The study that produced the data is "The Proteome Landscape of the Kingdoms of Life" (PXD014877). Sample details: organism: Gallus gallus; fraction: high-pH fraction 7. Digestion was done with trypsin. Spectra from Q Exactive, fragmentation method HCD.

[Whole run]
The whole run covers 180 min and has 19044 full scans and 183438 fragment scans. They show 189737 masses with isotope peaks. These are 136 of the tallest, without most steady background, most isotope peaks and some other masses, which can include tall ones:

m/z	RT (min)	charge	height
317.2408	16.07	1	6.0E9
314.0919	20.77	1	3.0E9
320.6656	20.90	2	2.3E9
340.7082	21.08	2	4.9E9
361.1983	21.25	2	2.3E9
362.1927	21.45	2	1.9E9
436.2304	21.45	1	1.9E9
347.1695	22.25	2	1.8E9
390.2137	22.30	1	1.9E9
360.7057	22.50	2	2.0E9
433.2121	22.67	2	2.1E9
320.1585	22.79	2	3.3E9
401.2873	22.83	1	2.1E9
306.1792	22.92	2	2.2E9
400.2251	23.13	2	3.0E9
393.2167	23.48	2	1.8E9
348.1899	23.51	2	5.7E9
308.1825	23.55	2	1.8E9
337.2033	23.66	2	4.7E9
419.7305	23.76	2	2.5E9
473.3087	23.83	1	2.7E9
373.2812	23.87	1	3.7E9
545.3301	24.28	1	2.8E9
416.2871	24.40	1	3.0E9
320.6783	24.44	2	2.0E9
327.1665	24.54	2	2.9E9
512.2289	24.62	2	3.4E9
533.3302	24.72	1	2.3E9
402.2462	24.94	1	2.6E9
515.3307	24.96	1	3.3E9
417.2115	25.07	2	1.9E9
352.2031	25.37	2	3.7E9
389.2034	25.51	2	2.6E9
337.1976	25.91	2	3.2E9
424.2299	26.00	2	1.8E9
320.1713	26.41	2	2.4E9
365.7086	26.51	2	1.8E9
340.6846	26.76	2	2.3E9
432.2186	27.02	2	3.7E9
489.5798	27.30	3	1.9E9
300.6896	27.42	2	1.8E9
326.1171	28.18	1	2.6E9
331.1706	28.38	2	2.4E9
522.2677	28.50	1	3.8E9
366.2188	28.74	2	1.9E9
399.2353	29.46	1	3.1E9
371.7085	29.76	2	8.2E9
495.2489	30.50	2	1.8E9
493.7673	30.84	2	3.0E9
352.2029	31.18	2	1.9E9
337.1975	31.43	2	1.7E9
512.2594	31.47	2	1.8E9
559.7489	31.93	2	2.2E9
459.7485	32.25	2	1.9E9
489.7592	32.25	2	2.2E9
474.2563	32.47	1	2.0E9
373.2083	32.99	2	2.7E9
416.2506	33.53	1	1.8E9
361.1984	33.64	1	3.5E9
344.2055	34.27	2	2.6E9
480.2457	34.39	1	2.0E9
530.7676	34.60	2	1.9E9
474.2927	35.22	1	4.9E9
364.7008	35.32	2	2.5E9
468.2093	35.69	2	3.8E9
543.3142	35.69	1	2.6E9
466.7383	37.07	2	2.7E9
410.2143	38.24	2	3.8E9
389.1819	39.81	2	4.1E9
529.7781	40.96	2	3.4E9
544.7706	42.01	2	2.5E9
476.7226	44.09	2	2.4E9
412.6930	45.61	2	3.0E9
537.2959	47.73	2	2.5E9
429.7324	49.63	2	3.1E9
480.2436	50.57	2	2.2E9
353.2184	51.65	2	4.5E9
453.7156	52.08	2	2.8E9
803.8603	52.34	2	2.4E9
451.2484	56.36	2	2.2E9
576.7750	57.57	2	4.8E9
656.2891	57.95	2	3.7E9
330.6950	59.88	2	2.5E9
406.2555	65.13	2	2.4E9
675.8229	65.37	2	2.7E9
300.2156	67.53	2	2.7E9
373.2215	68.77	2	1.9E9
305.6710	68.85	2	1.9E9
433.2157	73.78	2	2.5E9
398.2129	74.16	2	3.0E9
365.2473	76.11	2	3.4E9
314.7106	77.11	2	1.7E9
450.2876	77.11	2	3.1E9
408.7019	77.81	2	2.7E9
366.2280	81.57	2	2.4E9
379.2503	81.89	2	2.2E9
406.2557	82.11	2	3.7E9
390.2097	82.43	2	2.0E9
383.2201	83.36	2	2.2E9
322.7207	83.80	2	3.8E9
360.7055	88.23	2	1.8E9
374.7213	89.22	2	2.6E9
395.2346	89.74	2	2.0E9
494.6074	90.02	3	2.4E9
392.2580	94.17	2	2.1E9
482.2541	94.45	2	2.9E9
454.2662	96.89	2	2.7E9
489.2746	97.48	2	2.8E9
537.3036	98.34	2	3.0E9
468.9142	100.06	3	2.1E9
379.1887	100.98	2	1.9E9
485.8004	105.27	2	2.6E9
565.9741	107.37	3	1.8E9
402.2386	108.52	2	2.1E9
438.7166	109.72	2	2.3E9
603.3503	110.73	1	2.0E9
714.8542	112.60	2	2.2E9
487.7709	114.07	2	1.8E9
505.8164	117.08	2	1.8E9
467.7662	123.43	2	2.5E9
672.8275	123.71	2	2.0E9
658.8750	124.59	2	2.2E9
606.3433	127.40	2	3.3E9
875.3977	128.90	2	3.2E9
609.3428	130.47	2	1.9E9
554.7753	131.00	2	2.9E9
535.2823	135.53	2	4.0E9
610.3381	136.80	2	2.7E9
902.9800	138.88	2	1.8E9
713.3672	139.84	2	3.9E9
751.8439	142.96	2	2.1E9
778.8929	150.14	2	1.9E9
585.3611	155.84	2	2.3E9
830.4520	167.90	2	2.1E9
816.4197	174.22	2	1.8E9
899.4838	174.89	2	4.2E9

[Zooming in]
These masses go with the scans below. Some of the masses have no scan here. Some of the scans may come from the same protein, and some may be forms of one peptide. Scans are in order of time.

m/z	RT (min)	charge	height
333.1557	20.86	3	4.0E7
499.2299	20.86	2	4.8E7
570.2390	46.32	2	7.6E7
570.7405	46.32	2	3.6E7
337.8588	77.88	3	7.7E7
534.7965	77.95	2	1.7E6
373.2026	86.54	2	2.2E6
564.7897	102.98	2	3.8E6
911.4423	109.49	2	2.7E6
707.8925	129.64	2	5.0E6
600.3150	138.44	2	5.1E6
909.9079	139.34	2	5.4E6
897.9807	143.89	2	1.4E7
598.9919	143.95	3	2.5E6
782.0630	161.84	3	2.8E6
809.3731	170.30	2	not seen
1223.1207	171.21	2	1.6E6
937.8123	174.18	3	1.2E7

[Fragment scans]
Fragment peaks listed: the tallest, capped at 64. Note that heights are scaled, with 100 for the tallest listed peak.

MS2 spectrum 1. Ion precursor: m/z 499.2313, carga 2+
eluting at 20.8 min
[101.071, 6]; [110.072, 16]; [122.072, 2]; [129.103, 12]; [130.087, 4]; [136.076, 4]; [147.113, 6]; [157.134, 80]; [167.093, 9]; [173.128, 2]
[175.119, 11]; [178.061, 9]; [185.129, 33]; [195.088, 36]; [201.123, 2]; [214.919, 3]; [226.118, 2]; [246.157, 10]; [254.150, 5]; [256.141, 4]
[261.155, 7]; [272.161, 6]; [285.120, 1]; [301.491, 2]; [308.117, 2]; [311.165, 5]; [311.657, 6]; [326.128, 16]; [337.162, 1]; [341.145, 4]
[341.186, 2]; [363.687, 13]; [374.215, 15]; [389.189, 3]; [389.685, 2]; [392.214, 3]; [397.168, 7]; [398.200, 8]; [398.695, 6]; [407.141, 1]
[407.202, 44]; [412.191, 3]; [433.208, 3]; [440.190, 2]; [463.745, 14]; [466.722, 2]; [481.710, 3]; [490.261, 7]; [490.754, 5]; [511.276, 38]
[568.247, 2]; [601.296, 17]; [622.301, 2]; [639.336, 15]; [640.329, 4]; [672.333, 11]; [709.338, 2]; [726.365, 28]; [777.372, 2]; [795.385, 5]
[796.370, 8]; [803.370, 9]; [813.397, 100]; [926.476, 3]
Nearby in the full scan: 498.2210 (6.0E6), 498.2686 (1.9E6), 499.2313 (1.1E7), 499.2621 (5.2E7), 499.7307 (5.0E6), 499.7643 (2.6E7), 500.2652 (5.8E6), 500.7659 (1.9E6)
Call: GHMAPAGDNK
Estimated confidence: 0.99
Close rivals: none close
Peak labels: 110.072 [immonium H], 129.103 [y1-H2O], 130.087 [y1-NH3], 147.113 [y1], 167.093 [a2], 195.088 [b2], 226.118 [internal PAG], 261.155 [y2], 308.117 [b3-H2O], 326.128 [b3], 341.145 [internal PAGD], 397.168 [b4], 433.208 [y4], 601.296 [y6], 672.333 [y7], 803.370 [y8]
Looks chimeric with: ALSSQHQAR, charge 2, m/z 499.26; its peaks: 175.119 [y1], 185.129 [b2], 246.157 [y2], 272.161 [b3], 374.215 [y3], 511.276 [y4], 639.336 [y5], 726.365 [y6], 813.397 [y7], 926.476 [y8]

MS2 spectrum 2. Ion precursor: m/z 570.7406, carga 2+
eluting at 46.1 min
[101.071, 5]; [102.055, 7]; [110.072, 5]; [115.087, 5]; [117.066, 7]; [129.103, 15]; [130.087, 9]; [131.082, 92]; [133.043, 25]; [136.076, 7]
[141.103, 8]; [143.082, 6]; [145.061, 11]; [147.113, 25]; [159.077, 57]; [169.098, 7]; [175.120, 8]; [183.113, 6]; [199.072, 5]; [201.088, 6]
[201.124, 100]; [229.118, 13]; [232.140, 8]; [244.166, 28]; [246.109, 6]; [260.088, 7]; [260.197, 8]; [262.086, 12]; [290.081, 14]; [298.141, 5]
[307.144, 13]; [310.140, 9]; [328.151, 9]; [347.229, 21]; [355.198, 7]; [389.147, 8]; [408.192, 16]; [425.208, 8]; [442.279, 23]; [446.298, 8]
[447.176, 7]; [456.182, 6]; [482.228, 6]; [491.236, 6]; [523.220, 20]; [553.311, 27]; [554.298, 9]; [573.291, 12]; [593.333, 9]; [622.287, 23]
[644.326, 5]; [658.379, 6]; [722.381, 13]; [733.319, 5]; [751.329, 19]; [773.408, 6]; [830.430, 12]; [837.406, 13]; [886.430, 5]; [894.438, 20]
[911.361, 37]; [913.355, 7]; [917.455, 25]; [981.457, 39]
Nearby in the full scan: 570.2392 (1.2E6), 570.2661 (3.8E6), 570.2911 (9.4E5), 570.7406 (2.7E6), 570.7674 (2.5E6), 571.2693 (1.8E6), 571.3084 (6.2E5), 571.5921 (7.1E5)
Call: DIC[Carbamidomethyl]EVDTC[Carbamidomethyl]K via the M+1 peak
Estimated confidence: 0.99
Close rivals: none close
Peak labels: 102.055 [immonium E], 129.103 [y1-H2O], 130.087 [y1-NH3], 133.043 [immonium C(cam)], 147.113 [y1], 201.124 [a2], 229.118 [b2], 307.144 [y2], 389.147 [b3], 408.192 [y3], 447.176 [y7-H2O++], 456.182 [y7++], 523.220 [y4], 622.287 [y5], 733.319 [y6-H2O], 751.329 [y6], 911.361 [y7]

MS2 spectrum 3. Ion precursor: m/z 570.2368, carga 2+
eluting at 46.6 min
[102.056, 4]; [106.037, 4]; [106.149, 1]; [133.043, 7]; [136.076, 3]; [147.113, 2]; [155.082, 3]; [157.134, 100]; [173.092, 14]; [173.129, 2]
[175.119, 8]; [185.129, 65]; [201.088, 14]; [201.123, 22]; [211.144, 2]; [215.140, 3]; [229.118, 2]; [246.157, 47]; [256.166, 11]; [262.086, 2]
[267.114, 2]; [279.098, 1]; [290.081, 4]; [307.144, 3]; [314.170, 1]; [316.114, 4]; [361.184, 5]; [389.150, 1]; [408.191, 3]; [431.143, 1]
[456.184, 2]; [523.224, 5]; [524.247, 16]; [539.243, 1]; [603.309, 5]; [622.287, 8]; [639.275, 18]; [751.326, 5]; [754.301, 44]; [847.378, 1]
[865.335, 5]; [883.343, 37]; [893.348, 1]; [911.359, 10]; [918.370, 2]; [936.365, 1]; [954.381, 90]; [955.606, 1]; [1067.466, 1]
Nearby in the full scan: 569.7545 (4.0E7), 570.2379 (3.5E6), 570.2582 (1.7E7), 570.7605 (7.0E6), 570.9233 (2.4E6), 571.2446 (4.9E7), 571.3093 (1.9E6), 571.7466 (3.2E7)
Call: DIC[Carbamidomethyl]EVDTC[Carbamidomethyl]K
Estimated confidence: 0.90
Close rivals: none close
Peak labels: 102.056 [immonium E], 133.043 [immonium C(cam)], 147.113 [y1], 201.123 [a2], 229.118 [b2], 307.144 [y2], 389.150 [b3], 408.191 [y3], 456.184 [y7++], 523.224 [y4], 622.287 [y5], 751.326 [y6], 893.348 [y7-H2O], 911.359 [y7]

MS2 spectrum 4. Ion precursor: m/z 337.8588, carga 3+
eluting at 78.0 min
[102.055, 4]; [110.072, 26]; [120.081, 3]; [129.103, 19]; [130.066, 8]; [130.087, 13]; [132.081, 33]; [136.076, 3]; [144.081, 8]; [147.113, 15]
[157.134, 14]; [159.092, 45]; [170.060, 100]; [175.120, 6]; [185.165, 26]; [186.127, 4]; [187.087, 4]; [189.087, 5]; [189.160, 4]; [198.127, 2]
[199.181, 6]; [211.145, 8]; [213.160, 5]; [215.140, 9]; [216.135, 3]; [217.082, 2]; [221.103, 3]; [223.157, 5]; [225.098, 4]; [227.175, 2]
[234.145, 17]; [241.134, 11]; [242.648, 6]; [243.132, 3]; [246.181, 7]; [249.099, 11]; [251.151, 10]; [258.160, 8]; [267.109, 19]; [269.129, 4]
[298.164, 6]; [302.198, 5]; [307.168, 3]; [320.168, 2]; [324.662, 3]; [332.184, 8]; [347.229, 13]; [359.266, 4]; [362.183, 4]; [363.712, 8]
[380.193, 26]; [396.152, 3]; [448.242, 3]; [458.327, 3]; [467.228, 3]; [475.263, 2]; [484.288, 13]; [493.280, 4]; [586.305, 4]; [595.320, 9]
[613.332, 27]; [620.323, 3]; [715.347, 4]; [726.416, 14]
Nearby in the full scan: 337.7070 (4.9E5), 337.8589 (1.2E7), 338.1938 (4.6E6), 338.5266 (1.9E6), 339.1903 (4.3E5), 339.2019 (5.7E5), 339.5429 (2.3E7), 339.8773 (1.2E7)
Call: WVIEHISK
Estimated confidence: 0.95
Close rivals: none close
Peak labels: 102.055 [immonium E], 110.072 [immonium H], 129.103 [y1-H2O], 130.087 [y1-NH3], 147.113 [y1], 159.092 [immonium W], 216.135 [y2-H2O], 234.145 [y2], 242.648 [y4++], 258.160 [a2], 298.164 [y5-H2O++], 307.168 [y5++], 332.184 [precursor-NH3+++], 347.229 [y3], 362.183 [internal IEH-H2O], 363.712 [y6++], 380.193 [internal IEH], 467.228 [internal EHIS], 484.288 [y4], 493.280 [internal IEHI], 595.320 [y5-H2O], 613.332 [y5], 726.416 [y6]

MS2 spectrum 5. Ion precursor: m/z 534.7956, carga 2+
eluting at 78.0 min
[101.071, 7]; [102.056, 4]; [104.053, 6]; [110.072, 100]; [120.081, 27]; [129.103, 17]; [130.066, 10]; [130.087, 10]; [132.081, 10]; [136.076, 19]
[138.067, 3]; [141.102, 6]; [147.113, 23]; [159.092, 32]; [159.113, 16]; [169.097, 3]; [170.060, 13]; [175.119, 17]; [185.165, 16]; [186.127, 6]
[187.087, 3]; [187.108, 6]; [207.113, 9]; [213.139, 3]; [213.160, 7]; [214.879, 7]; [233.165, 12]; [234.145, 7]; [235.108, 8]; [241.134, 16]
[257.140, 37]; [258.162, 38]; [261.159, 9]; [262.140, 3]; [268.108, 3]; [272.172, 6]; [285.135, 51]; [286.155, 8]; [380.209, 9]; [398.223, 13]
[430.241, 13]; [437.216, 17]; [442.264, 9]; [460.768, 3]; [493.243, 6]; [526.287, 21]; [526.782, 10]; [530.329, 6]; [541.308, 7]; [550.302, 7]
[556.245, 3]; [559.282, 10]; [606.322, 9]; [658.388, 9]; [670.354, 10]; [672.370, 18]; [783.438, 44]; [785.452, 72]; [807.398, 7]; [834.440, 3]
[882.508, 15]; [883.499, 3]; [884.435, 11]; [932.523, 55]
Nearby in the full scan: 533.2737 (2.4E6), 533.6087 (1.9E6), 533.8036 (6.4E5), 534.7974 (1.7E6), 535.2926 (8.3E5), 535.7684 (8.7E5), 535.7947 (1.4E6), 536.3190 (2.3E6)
Relative to scan 4, the neutral mass is about 57.02 Da heavier. Shared peaks include scan 4's y1 and y2. Shifted by that mass: scan 4's y4 to 541.308, y5 to 670.354, y6 to 783.438.
Call: WVIEH[Carbamidomethyl]ISK
Estimated confidence: 0.75
Close rivals: none close
Peak labels: 102.056 [immonium E], 110.072 [immonium H], 129.103 [y1-H2O], 130.087 [y1-NH3], 147.113 [y1], 159.092 [immonium W], 234.145 [y2], 258.162 [a2], 286.155 [b2], 437.216 [internal IEH[Carbamidomethyl]], 526.287 [precursor-NH3++], 541.308 [y4], 550.302 [internal IEH[Carbamidomethyl]I], 670.354 [y5], 783.438 [y6], 882.508 [y7]

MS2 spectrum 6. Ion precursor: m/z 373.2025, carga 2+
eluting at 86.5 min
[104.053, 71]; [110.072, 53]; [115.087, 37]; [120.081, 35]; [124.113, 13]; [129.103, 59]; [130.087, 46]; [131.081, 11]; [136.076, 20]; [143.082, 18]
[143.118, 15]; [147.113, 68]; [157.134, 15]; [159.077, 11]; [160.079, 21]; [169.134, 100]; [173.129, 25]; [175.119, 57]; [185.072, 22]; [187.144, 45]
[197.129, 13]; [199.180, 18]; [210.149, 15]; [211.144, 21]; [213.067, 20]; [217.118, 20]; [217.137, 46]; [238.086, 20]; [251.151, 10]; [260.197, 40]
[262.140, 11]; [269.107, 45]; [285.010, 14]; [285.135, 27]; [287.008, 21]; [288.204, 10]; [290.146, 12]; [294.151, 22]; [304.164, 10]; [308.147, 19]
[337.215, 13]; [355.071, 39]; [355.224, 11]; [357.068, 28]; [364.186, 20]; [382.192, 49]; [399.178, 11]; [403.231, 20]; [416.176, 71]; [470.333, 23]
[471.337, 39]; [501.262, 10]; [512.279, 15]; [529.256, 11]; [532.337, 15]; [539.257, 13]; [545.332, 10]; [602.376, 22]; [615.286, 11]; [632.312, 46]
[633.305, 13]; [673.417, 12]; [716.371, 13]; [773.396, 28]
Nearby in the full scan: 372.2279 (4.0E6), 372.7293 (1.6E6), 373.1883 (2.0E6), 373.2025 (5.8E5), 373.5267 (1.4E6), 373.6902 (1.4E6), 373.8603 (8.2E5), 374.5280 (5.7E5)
Call: no reliable match

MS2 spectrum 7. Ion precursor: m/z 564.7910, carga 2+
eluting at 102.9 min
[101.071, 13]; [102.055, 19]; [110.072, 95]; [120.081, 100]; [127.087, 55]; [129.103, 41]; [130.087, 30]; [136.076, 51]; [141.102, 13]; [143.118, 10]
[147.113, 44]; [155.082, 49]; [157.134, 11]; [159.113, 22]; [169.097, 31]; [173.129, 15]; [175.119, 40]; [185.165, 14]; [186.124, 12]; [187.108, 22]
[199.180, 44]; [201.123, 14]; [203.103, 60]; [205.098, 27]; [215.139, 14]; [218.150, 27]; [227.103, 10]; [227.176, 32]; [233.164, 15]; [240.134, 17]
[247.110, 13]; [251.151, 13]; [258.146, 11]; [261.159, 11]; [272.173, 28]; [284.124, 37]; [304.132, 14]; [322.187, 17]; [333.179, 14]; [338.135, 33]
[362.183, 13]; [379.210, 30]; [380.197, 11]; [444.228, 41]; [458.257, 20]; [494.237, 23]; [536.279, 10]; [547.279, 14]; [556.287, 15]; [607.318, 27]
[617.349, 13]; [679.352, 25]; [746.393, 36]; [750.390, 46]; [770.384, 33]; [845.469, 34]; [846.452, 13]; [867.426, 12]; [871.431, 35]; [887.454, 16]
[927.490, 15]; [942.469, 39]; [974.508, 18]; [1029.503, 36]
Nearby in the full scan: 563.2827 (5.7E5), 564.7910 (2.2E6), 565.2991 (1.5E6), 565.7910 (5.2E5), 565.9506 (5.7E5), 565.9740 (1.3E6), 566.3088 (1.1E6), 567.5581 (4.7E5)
Call: VSATYLDGFR
Estimated confidence: 0.90
Close rivals: none close
Peak labels: 120.081 [immonium F], 136.076 [immonium Y], 159.113 [a2], 169.097 [b2-H2O], 175.119 [y1], 187.108 [b2], 240.134 [b3-H2O], 258.146 [b3], 322.187 [y2], 362.183 [y3-NH3], 379.210 [y3], 494.237 [y4], 607.318 [y5], 770.384 [y6], 871.431 [y7], 942.469 [y8], 1029.503 [y9]

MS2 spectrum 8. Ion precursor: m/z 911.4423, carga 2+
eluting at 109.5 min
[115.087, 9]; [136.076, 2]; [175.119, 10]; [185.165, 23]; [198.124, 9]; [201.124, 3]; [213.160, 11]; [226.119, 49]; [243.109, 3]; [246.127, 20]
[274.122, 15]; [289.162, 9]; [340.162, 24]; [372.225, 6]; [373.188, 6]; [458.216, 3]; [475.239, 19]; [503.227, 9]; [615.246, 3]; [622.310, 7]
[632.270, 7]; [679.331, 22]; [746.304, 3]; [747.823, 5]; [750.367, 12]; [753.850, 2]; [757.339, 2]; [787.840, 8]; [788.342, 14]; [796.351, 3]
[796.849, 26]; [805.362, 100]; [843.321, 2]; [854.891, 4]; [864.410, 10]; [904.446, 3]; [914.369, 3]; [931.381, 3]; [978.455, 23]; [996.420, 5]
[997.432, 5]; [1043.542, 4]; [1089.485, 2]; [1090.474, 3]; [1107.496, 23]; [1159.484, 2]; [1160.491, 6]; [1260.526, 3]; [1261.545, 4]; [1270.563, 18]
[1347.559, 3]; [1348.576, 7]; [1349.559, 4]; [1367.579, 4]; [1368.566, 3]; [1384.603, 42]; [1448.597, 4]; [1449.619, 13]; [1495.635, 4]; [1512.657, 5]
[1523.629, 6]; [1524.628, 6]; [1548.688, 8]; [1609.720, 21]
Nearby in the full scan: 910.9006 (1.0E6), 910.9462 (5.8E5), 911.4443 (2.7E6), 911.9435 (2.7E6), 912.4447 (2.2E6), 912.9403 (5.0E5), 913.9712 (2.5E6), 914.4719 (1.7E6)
Call: IVPQNYENNAGFWNR
Estimated confidence: 0.90
Close rivals: none close
Peak labels: 136.076 [immonium Y], 175.119 [y1], 185.165 [a2], 198.124 [internal PQ-CO], 213.160 [b2], 226.119 [internal PQ], 243.109 [internal QN], 289.162 [y2], 340.162 [internal PQN], 458.216 [y3-NH3], 475.239 [y3], 503.227 [internal PQNY], 622.310 [y4], 632.270 [internal PQNYE], 679.331 [y5], 747.823 [y12-H2O++], 750.367 [y6], 796.351 [y13-H2O++], 796.849 [y13-NH3++], 805.362 [y13++], 854.891 [y14++], 864.410 [y7], 978.455 [y8], 1089.485 [y9-H2O], 1090.474 [y9-NH3], 1107.496 [y9], 1270.563 [y10], 1367.579 [y11-NH3], 1384.603 [y11], 1495.635 [y12-NH3], 1512.657 [y12], 1609.720 [y13]

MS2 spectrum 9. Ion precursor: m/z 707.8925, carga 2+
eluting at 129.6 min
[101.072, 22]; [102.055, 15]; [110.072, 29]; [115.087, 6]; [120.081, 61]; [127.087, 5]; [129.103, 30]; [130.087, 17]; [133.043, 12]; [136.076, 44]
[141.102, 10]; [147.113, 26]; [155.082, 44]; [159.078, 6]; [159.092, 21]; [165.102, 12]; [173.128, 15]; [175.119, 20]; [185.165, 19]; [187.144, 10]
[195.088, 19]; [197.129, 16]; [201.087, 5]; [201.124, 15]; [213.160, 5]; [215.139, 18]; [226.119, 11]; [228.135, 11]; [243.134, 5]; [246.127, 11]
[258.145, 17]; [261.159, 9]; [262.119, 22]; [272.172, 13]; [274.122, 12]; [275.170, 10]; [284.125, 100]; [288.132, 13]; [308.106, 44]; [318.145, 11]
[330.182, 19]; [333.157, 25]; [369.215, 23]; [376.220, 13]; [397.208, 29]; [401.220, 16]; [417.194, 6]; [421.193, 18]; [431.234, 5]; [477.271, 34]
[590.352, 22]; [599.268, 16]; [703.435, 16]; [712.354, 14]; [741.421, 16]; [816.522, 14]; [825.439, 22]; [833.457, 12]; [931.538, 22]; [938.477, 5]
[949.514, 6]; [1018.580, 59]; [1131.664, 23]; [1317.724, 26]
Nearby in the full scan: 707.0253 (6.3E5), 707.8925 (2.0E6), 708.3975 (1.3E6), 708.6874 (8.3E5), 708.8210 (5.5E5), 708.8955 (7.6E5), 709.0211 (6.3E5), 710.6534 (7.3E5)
Call: PGEISDLLITTQK
Estimated confidence: 0.99
Close rivals: none close
Peak labels: 101.072 [immonium Q], 102.055 [immonium E], 127.087 [a2], 129.103 [y1-H2O], 130.087 [y1-NH3], 147.113 [y1], 155.082 [b2], 173.128 [internal IS-CO], 187.144 [internal IT-CO], 197.129 [internal IT-H2O], 201.124 [internal IS], 215.139 [internal IT], 243.134 [internal EI], 258.145 [y2-NH3], 275.170 [y2], 284.125 [b3], 369.215 [a4], 376.220 [y3], 397.208 [b4], 477.271 [y4], 590.352 [y5], 599.268 [b6], 703.435 [y6], 712.354 [b7], 816.522 [y7], 825.439 [b8], 931.538 [y8], 1018.580 [y9], 1131.664 [y10], 1317.724 [y12]

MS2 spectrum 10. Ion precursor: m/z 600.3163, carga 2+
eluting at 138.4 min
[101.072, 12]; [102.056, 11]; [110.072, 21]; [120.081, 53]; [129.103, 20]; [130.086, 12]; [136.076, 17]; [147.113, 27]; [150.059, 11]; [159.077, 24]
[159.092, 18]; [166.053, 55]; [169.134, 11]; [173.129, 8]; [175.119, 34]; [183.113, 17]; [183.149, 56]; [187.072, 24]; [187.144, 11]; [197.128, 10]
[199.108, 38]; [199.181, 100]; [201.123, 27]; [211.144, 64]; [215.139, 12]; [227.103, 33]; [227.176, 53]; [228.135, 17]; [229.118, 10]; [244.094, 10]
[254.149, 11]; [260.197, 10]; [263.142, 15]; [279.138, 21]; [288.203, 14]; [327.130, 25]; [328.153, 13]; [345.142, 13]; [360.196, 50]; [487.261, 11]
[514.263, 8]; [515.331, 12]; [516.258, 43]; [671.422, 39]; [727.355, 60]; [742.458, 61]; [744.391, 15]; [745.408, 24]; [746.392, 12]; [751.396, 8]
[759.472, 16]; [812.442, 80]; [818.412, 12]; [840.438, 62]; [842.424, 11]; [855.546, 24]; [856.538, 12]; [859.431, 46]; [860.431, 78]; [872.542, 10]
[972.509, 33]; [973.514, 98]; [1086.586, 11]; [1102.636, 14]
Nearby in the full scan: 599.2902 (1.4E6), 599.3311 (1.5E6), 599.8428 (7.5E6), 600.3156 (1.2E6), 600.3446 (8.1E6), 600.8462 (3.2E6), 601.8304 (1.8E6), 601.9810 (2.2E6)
Call: FRPDPNIPLM
Estimated confidence: 0.99
Close rivals: none close
Peak labels: 120.081 [immonium F], 150.059 [y1], 263.142 [y2], 360.196 [y3], 516.258 [b4], 727.355 [b6], 812.442 [a7], 840.438 [b7]

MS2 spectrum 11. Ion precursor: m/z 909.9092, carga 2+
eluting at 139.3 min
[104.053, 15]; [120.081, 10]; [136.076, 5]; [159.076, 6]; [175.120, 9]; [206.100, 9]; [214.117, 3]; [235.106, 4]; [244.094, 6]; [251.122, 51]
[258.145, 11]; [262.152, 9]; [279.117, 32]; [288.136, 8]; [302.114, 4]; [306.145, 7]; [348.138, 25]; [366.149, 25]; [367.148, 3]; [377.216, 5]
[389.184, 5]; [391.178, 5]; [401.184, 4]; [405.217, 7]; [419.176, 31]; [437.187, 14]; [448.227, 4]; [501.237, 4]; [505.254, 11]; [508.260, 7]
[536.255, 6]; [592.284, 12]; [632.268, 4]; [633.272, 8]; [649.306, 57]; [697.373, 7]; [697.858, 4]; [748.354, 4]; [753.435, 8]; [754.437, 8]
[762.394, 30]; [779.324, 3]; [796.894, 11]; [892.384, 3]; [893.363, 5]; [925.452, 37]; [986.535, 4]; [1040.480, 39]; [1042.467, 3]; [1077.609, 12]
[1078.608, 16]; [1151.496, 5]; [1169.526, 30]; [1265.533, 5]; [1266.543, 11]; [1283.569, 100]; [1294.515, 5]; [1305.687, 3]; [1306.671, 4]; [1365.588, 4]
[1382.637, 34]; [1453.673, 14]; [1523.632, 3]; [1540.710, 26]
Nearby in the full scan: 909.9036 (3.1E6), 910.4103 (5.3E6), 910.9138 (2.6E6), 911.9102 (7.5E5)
Call: MFSAVNEDYLGSGWSR
Estimated confidence: 0.99
Close rivals: none close
Peak labels: 104.053 [immonium M], 120.081 [immonium F], 136.076 [immonium Y], 159.076 [internal SA], 175.120 [y1], 214.117 [internal VN], 235.106 [internal FS], 244.094 [internal NE], 251.122 [a2], 258.145 [internal SAV], 262.152 [y2], 279.117 [b2], 288.136 [internal FSA-H2O], 306.145 [internal FSA], 348.138 [b3-H2O], 366.149 [b3], 405.217 [internal FSAV], 419.176 [b4-H2O], 437.187 [b4], 448.227 [y3], 505.254 [y4], 508.260 [a5], 536.255 [b5], 592.284 [y5], 633.272 [b6-NH3], 649.306 [y6], 762.394 [y7], 925.452 [y8], 1040.480 [y9], 1169.526 [y10], 1266.543 [y11-NH3], 1283.569 [y11], 1382.637 [y12], 1453.673 [y13], 1540.710 [y14]

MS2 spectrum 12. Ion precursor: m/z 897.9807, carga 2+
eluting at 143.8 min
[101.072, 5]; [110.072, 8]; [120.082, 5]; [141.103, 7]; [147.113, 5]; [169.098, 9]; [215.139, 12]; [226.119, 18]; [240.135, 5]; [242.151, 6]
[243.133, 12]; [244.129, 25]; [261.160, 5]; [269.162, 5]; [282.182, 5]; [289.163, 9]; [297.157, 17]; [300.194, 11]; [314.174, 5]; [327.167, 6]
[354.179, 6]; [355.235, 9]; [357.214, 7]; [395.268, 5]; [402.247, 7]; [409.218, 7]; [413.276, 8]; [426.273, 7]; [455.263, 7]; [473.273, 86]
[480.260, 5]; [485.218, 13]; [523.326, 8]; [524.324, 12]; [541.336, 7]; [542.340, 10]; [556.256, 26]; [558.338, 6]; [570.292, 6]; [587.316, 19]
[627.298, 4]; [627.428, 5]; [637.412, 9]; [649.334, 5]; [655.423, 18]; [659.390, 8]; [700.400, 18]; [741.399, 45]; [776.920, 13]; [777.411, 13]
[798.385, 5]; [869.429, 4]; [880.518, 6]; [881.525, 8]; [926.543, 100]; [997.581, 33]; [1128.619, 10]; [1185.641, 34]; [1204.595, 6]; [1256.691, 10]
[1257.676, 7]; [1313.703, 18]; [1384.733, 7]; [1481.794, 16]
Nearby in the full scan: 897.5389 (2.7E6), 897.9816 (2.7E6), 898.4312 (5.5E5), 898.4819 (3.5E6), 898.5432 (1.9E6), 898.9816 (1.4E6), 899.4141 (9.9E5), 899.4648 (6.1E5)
Call: EIAPAGAGMAPGLTGVIGGR
Estimated confidence: 0.99
Close rivals: none close
Peak labels: 141.103 [internal AP-CO], 169.098 [internal AP], 215.139 [a2], 226.119 [internal PAG], 240.135 [internal APA], 243.133 [b2], 282.182 [internal IAP], 289.163 [y3], 297.157 [internal APAG], 314.174 [b3], 354.179 [internal PAGAG], 402.247 [y4], 455.263 [y10-NH3++], 485.218 [internal PAGAGM], 558.338 [y6], 649.334 [b8-H2O], 659.390 [y7], 741.399 [y17++], 776.920 [y18++], 798.385 [b9], 869.429 [b10], 926.543 [y10], 997.581 [y11], 1128.619 [y12], 1185.641 [y13], 1256.691 [y14], 1313.703 [y15], 1384.733 [y16], 1481.794 [y17]

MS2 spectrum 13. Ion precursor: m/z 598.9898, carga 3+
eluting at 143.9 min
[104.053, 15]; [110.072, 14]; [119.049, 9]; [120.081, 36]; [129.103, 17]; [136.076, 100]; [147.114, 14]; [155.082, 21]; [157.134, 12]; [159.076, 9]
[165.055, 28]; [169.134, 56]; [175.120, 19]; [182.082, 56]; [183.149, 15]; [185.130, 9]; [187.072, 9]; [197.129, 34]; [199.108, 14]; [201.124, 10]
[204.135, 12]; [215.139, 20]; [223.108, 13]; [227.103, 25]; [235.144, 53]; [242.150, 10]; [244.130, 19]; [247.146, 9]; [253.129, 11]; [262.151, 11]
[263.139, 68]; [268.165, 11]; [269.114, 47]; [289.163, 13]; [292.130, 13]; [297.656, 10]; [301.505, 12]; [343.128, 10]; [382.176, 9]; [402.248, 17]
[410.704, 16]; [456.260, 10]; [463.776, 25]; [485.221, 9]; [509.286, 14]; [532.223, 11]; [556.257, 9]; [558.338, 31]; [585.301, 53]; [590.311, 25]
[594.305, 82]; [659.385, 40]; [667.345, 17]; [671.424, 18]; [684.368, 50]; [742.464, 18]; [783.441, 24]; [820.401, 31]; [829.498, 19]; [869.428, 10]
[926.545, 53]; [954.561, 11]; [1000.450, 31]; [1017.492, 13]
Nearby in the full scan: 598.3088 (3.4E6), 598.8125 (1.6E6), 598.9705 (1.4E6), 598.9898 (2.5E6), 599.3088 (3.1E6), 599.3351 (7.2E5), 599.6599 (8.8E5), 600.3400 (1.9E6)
The same neutral mass as scan 12, in a different charge state and at about the same time. The peaks in common include that scan's b10, y3, y4, y6, y7 and y10.
Call: EIAPAGAGMAPGLTGVIGGR
Estimated confidence: 0.90
Close rivals: none close
Peak labels: 104.053 [immonium M], 175.120 [y1], 215.139 [a2], 268.165 [internal PGL], 289.163 [y3], 402.248 [y4], 463.776 [y10++], 485.221 [internal PAGAGM], 558.338 [y6], 659.385 [y7], 667.345 [b8], 684.368 [y16-NH3++], 829.498 [y9], 869.428 [b10], 926.545 [y10]

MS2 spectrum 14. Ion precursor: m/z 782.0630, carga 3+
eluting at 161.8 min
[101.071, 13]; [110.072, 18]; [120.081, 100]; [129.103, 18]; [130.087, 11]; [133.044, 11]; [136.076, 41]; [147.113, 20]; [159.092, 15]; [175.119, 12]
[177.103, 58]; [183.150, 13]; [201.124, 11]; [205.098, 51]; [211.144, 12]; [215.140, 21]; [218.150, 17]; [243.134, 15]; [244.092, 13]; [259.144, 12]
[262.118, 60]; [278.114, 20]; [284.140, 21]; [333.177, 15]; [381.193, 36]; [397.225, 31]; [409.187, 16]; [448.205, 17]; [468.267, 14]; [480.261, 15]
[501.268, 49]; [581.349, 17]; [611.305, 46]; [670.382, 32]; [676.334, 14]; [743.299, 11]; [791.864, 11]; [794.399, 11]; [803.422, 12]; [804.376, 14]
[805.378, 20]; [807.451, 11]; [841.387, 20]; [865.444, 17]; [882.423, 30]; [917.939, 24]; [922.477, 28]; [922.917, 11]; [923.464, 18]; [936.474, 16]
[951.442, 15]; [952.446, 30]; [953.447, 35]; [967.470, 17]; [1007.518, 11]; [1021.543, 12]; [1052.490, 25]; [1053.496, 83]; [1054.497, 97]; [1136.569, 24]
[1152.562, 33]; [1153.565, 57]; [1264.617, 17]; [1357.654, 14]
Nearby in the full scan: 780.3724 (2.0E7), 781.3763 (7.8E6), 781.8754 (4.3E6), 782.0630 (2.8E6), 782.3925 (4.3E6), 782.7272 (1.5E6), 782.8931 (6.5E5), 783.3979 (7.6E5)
Call: IPWIAPEC[Carbamidomethyl]IQDVGNLHPAADK
Estimated confidence: 0.98
Close rivals: none close
Peak labels: 101.071 [immonium Q], 110.072 [immonium H], 129.103 [y1-H2O], 130.087 [y1-NH3], 133.044 [immonium C(cam)], 147.113 [y1], 159.092 [immonium W], 183.150 [a2], 211.144 [b2], 333.177 [y3], 397.225 [b3], 501.268 [y5], 581.349 [b5], 743.299 [internal PEC[Carbamidomethyl]IQD], 807.451 [b7], 865.444 [y8], 882.423 [y16++], 917.939 [y17++], 922.477 [y9], 967.470 [b8], 1021.543 [y10], 1136.569 [y11], 1264.617 [y12]

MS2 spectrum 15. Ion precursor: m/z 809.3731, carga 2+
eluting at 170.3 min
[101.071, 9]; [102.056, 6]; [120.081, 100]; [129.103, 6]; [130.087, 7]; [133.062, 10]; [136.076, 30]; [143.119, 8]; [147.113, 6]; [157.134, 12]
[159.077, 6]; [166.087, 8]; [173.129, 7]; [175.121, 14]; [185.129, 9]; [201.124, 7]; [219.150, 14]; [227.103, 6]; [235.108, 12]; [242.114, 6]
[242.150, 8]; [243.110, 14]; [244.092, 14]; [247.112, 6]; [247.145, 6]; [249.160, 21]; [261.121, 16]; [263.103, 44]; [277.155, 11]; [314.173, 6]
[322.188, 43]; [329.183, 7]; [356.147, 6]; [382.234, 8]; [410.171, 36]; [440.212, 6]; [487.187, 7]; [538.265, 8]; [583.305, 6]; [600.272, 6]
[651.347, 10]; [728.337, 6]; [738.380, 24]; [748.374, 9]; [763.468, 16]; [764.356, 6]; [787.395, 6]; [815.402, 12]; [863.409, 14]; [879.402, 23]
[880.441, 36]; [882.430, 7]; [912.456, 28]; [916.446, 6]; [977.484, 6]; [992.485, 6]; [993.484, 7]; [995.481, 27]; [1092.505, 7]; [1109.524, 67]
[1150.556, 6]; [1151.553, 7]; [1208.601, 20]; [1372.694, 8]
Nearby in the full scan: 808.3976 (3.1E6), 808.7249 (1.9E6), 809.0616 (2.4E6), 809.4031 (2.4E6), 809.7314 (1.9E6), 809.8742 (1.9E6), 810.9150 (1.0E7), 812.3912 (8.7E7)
Call: FDFVNDAASLTDFR
Estimated confidence: 0.90
Close rivals: none close
Peak labels: 120.081 [immonium F], 159.077 [internal AS], 173.129 [internal SL-CO], 175.121 [y1], 201.124 [internal SL], 219.150 [internal FV-CO], 235.108 [a2], 247.145 [internal FV], 263.103 [b2], 322.188 [y2], 410.171 [b3], 538.265 [y4], 651.347 [y5], 738.380 [y6], 995.481 [y9], 1092.505 [y10-NH3], 1109.524 [y10], 1208.601 [y11]

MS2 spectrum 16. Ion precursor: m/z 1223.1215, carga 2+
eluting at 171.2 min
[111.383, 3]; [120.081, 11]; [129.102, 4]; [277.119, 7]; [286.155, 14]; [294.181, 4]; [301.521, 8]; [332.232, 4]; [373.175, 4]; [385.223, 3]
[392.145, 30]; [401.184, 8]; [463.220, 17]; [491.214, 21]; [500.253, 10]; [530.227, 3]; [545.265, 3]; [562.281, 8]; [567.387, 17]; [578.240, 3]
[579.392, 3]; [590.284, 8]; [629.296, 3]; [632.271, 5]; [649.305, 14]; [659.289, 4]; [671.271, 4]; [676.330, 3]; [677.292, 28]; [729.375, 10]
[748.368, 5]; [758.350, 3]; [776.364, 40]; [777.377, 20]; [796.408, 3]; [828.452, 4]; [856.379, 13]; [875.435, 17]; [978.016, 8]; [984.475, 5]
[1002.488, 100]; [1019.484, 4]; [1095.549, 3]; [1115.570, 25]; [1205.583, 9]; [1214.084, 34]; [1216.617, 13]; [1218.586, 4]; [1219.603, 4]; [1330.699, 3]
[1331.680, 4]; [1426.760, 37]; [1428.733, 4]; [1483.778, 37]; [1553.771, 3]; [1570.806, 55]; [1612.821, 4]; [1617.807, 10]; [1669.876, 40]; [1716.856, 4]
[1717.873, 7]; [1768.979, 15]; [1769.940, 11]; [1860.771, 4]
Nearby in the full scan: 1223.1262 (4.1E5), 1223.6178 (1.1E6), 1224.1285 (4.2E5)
Call: FEDVWVVSGPLTLPQTNDDGKK
Estimated confidence: 0.99
Close rivals: none close
Peak labels: 120.081 [immonium F], 129.102 [y1-H2O], 277.119 [b2], 286.155 [internal VW], 332.232 [y3], 385.223 [internal VWV], 392.145 [b3], 401.184 [internal DVW], 463.220 [a4], 491.214 [b4], 500.253 [internal DVWV], 530.227 [internal EDVW], 562.281 [y5], 659.289 [b5-H2O], 676.330 [y6], 677.292 [b5], 748.368 [a6], 758.350 [b6-H2O], 776.364 [b6], 777.377 [y7], 875.435 [b7], 978.016 [y18++], 984.475 [y9-H2O], 1002.488 [y9], 1019.484 [b9], 1115.570 [y10], 1216.617 [y11], 1426.760 [y13], 1483.778 [y14], 1553.771 [y15-NH3], 1570.806 [y15], 1669.876 [y16]

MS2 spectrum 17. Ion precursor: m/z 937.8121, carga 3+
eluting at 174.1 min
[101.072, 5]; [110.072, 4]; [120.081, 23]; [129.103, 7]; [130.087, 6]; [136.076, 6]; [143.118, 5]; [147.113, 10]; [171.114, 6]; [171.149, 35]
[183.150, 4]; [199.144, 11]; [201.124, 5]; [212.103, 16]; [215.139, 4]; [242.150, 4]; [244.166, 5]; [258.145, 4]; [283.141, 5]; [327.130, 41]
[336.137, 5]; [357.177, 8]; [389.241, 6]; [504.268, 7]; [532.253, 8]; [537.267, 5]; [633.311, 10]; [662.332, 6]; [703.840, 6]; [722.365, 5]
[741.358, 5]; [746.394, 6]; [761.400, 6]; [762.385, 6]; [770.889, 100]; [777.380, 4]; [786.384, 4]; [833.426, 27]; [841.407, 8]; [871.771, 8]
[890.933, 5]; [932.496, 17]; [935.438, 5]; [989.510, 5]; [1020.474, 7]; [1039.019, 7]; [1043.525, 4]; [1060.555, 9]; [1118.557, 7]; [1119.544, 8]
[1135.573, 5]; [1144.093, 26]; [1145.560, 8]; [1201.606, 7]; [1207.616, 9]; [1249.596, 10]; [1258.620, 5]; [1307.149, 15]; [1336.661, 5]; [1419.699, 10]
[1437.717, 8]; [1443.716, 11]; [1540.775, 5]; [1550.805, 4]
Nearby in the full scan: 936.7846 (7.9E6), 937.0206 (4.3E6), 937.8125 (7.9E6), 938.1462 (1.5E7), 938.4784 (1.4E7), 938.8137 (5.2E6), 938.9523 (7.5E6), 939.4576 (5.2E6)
Call: VVPNDPIGFGHQLTEFQVSIEDLEK
Estimated confidence: 0.99
Close rivals: none close
Peak labels: 101.072 [immonium Q], 110.072 [immonium H], 120.081 [immonium F], 129.103 [y1-H2O], 130.087 [y1-NH3], 143.118 [internal IG-CO], 147.113 [y1], 171.114 [internal IG], 171.149 [a2], 199.144 [b2], 201.124 [internal SI], 212.103 [internal PN], 215.139 [internal LT], 242.150 [internal QL], 258.145 [y2-H2O], 327.130 [internal PND], 389.241 [y3], 504.268 [y4], 537.267 [internal PNDPI], 633.311 [y5], 746.394 [y6], 833.426 [y7], 871.771 [y23+++], 932.496 [y8], 1039.019 [y18++], 1043.525 [y9-NH3], 1060.555 [y9], 1135.573 [y20-NH3++], 1144.093 [y20++], 1201.606 [y21++], 1207.616 [y10], 1258.620 [y22++], 1307.149 [y23++], 1336.661 [y11], 1419.699 [y12-H2O], 1437.717 [y12], 1550.805 [y13]

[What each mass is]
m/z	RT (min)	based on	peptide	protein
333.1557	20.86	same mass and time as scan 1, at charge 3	GHMAPAGDNK	EXOG
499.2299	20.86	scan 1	GHMAPAGDNK	EXOG
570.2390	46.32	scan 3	DIC[Carbamidomethyl]EVDTC[Carbamidomethyl]K	EXOG
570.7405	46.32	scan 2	DIC[Carbamidomethyl]EVDTC[Carbamidomethyl]K via the M+1 peak	EXOG
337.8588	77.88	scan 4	WVIEHISK	EXOG
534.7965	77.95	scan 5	WVIEH[Carbamidomethyl]ISK (uncertain)	EXOG, if the peptide is right
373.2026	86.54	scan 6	unlabelled	-
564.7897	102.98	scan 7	VSATYLDGFR	Uncharacterized protein (A0A8V0YS78)
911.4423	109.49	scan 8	IVPQNYENNAGFWNR	EXOG
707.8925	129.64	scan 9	PGEISDLLITTQK	TYK2
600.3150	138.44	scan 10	FRPDPNIPLM	EXOG
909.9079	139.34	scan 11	MFSAVNEDYLGSGWSR	EXOG
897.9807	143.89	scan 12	EIAPAGAGMAPGLTGVIGGR	Uncharacterized protein (A0A8V0YS78)
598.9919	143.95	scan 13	EIAPAGAGMAPGLTGVIGGR	Uncharacterized protein (A0A8V0YS78)
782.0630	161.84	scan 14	IPWIAPEC[Carbamidomethyl]IQDVGNLHPAADK	TYK2
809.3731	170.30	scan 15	FDFVNDAASLTDFR	TYK2
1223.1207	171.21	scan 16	FEDVWVVSGPLTLPQTNDDGKK	EXOG
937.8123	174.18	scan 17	VVPNDPIGFGHQLTEFQVSIEDLEK	EXOG

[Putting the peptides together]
- Scans 1, 2, 3, 4, 8, 10, 11, 16 and 17: 8 peptides of Nuclease EXOG, mitochondrial (EXOG, A0A8V1AEK3). These scans cover residues 107-114, 128-162, 177-191, 203-224, 264-288 and 306-314 of its 382 residues. Scan 5 may belong here too.
- Scans 7, 12 and 13: 2 peptides of Uncharacterized protein (LOC100857197, A0A8V0YS78). These scans cover residues 348-357 and 446-465 of its 646 residues.
- Scans 9, 14 and 15: 3 peptides of Tyrosine-protein kinase (TYK2, A0A8V0X5W9). These scans cover residues 183-196, 579-591 and 802-822 of its 1212 residues.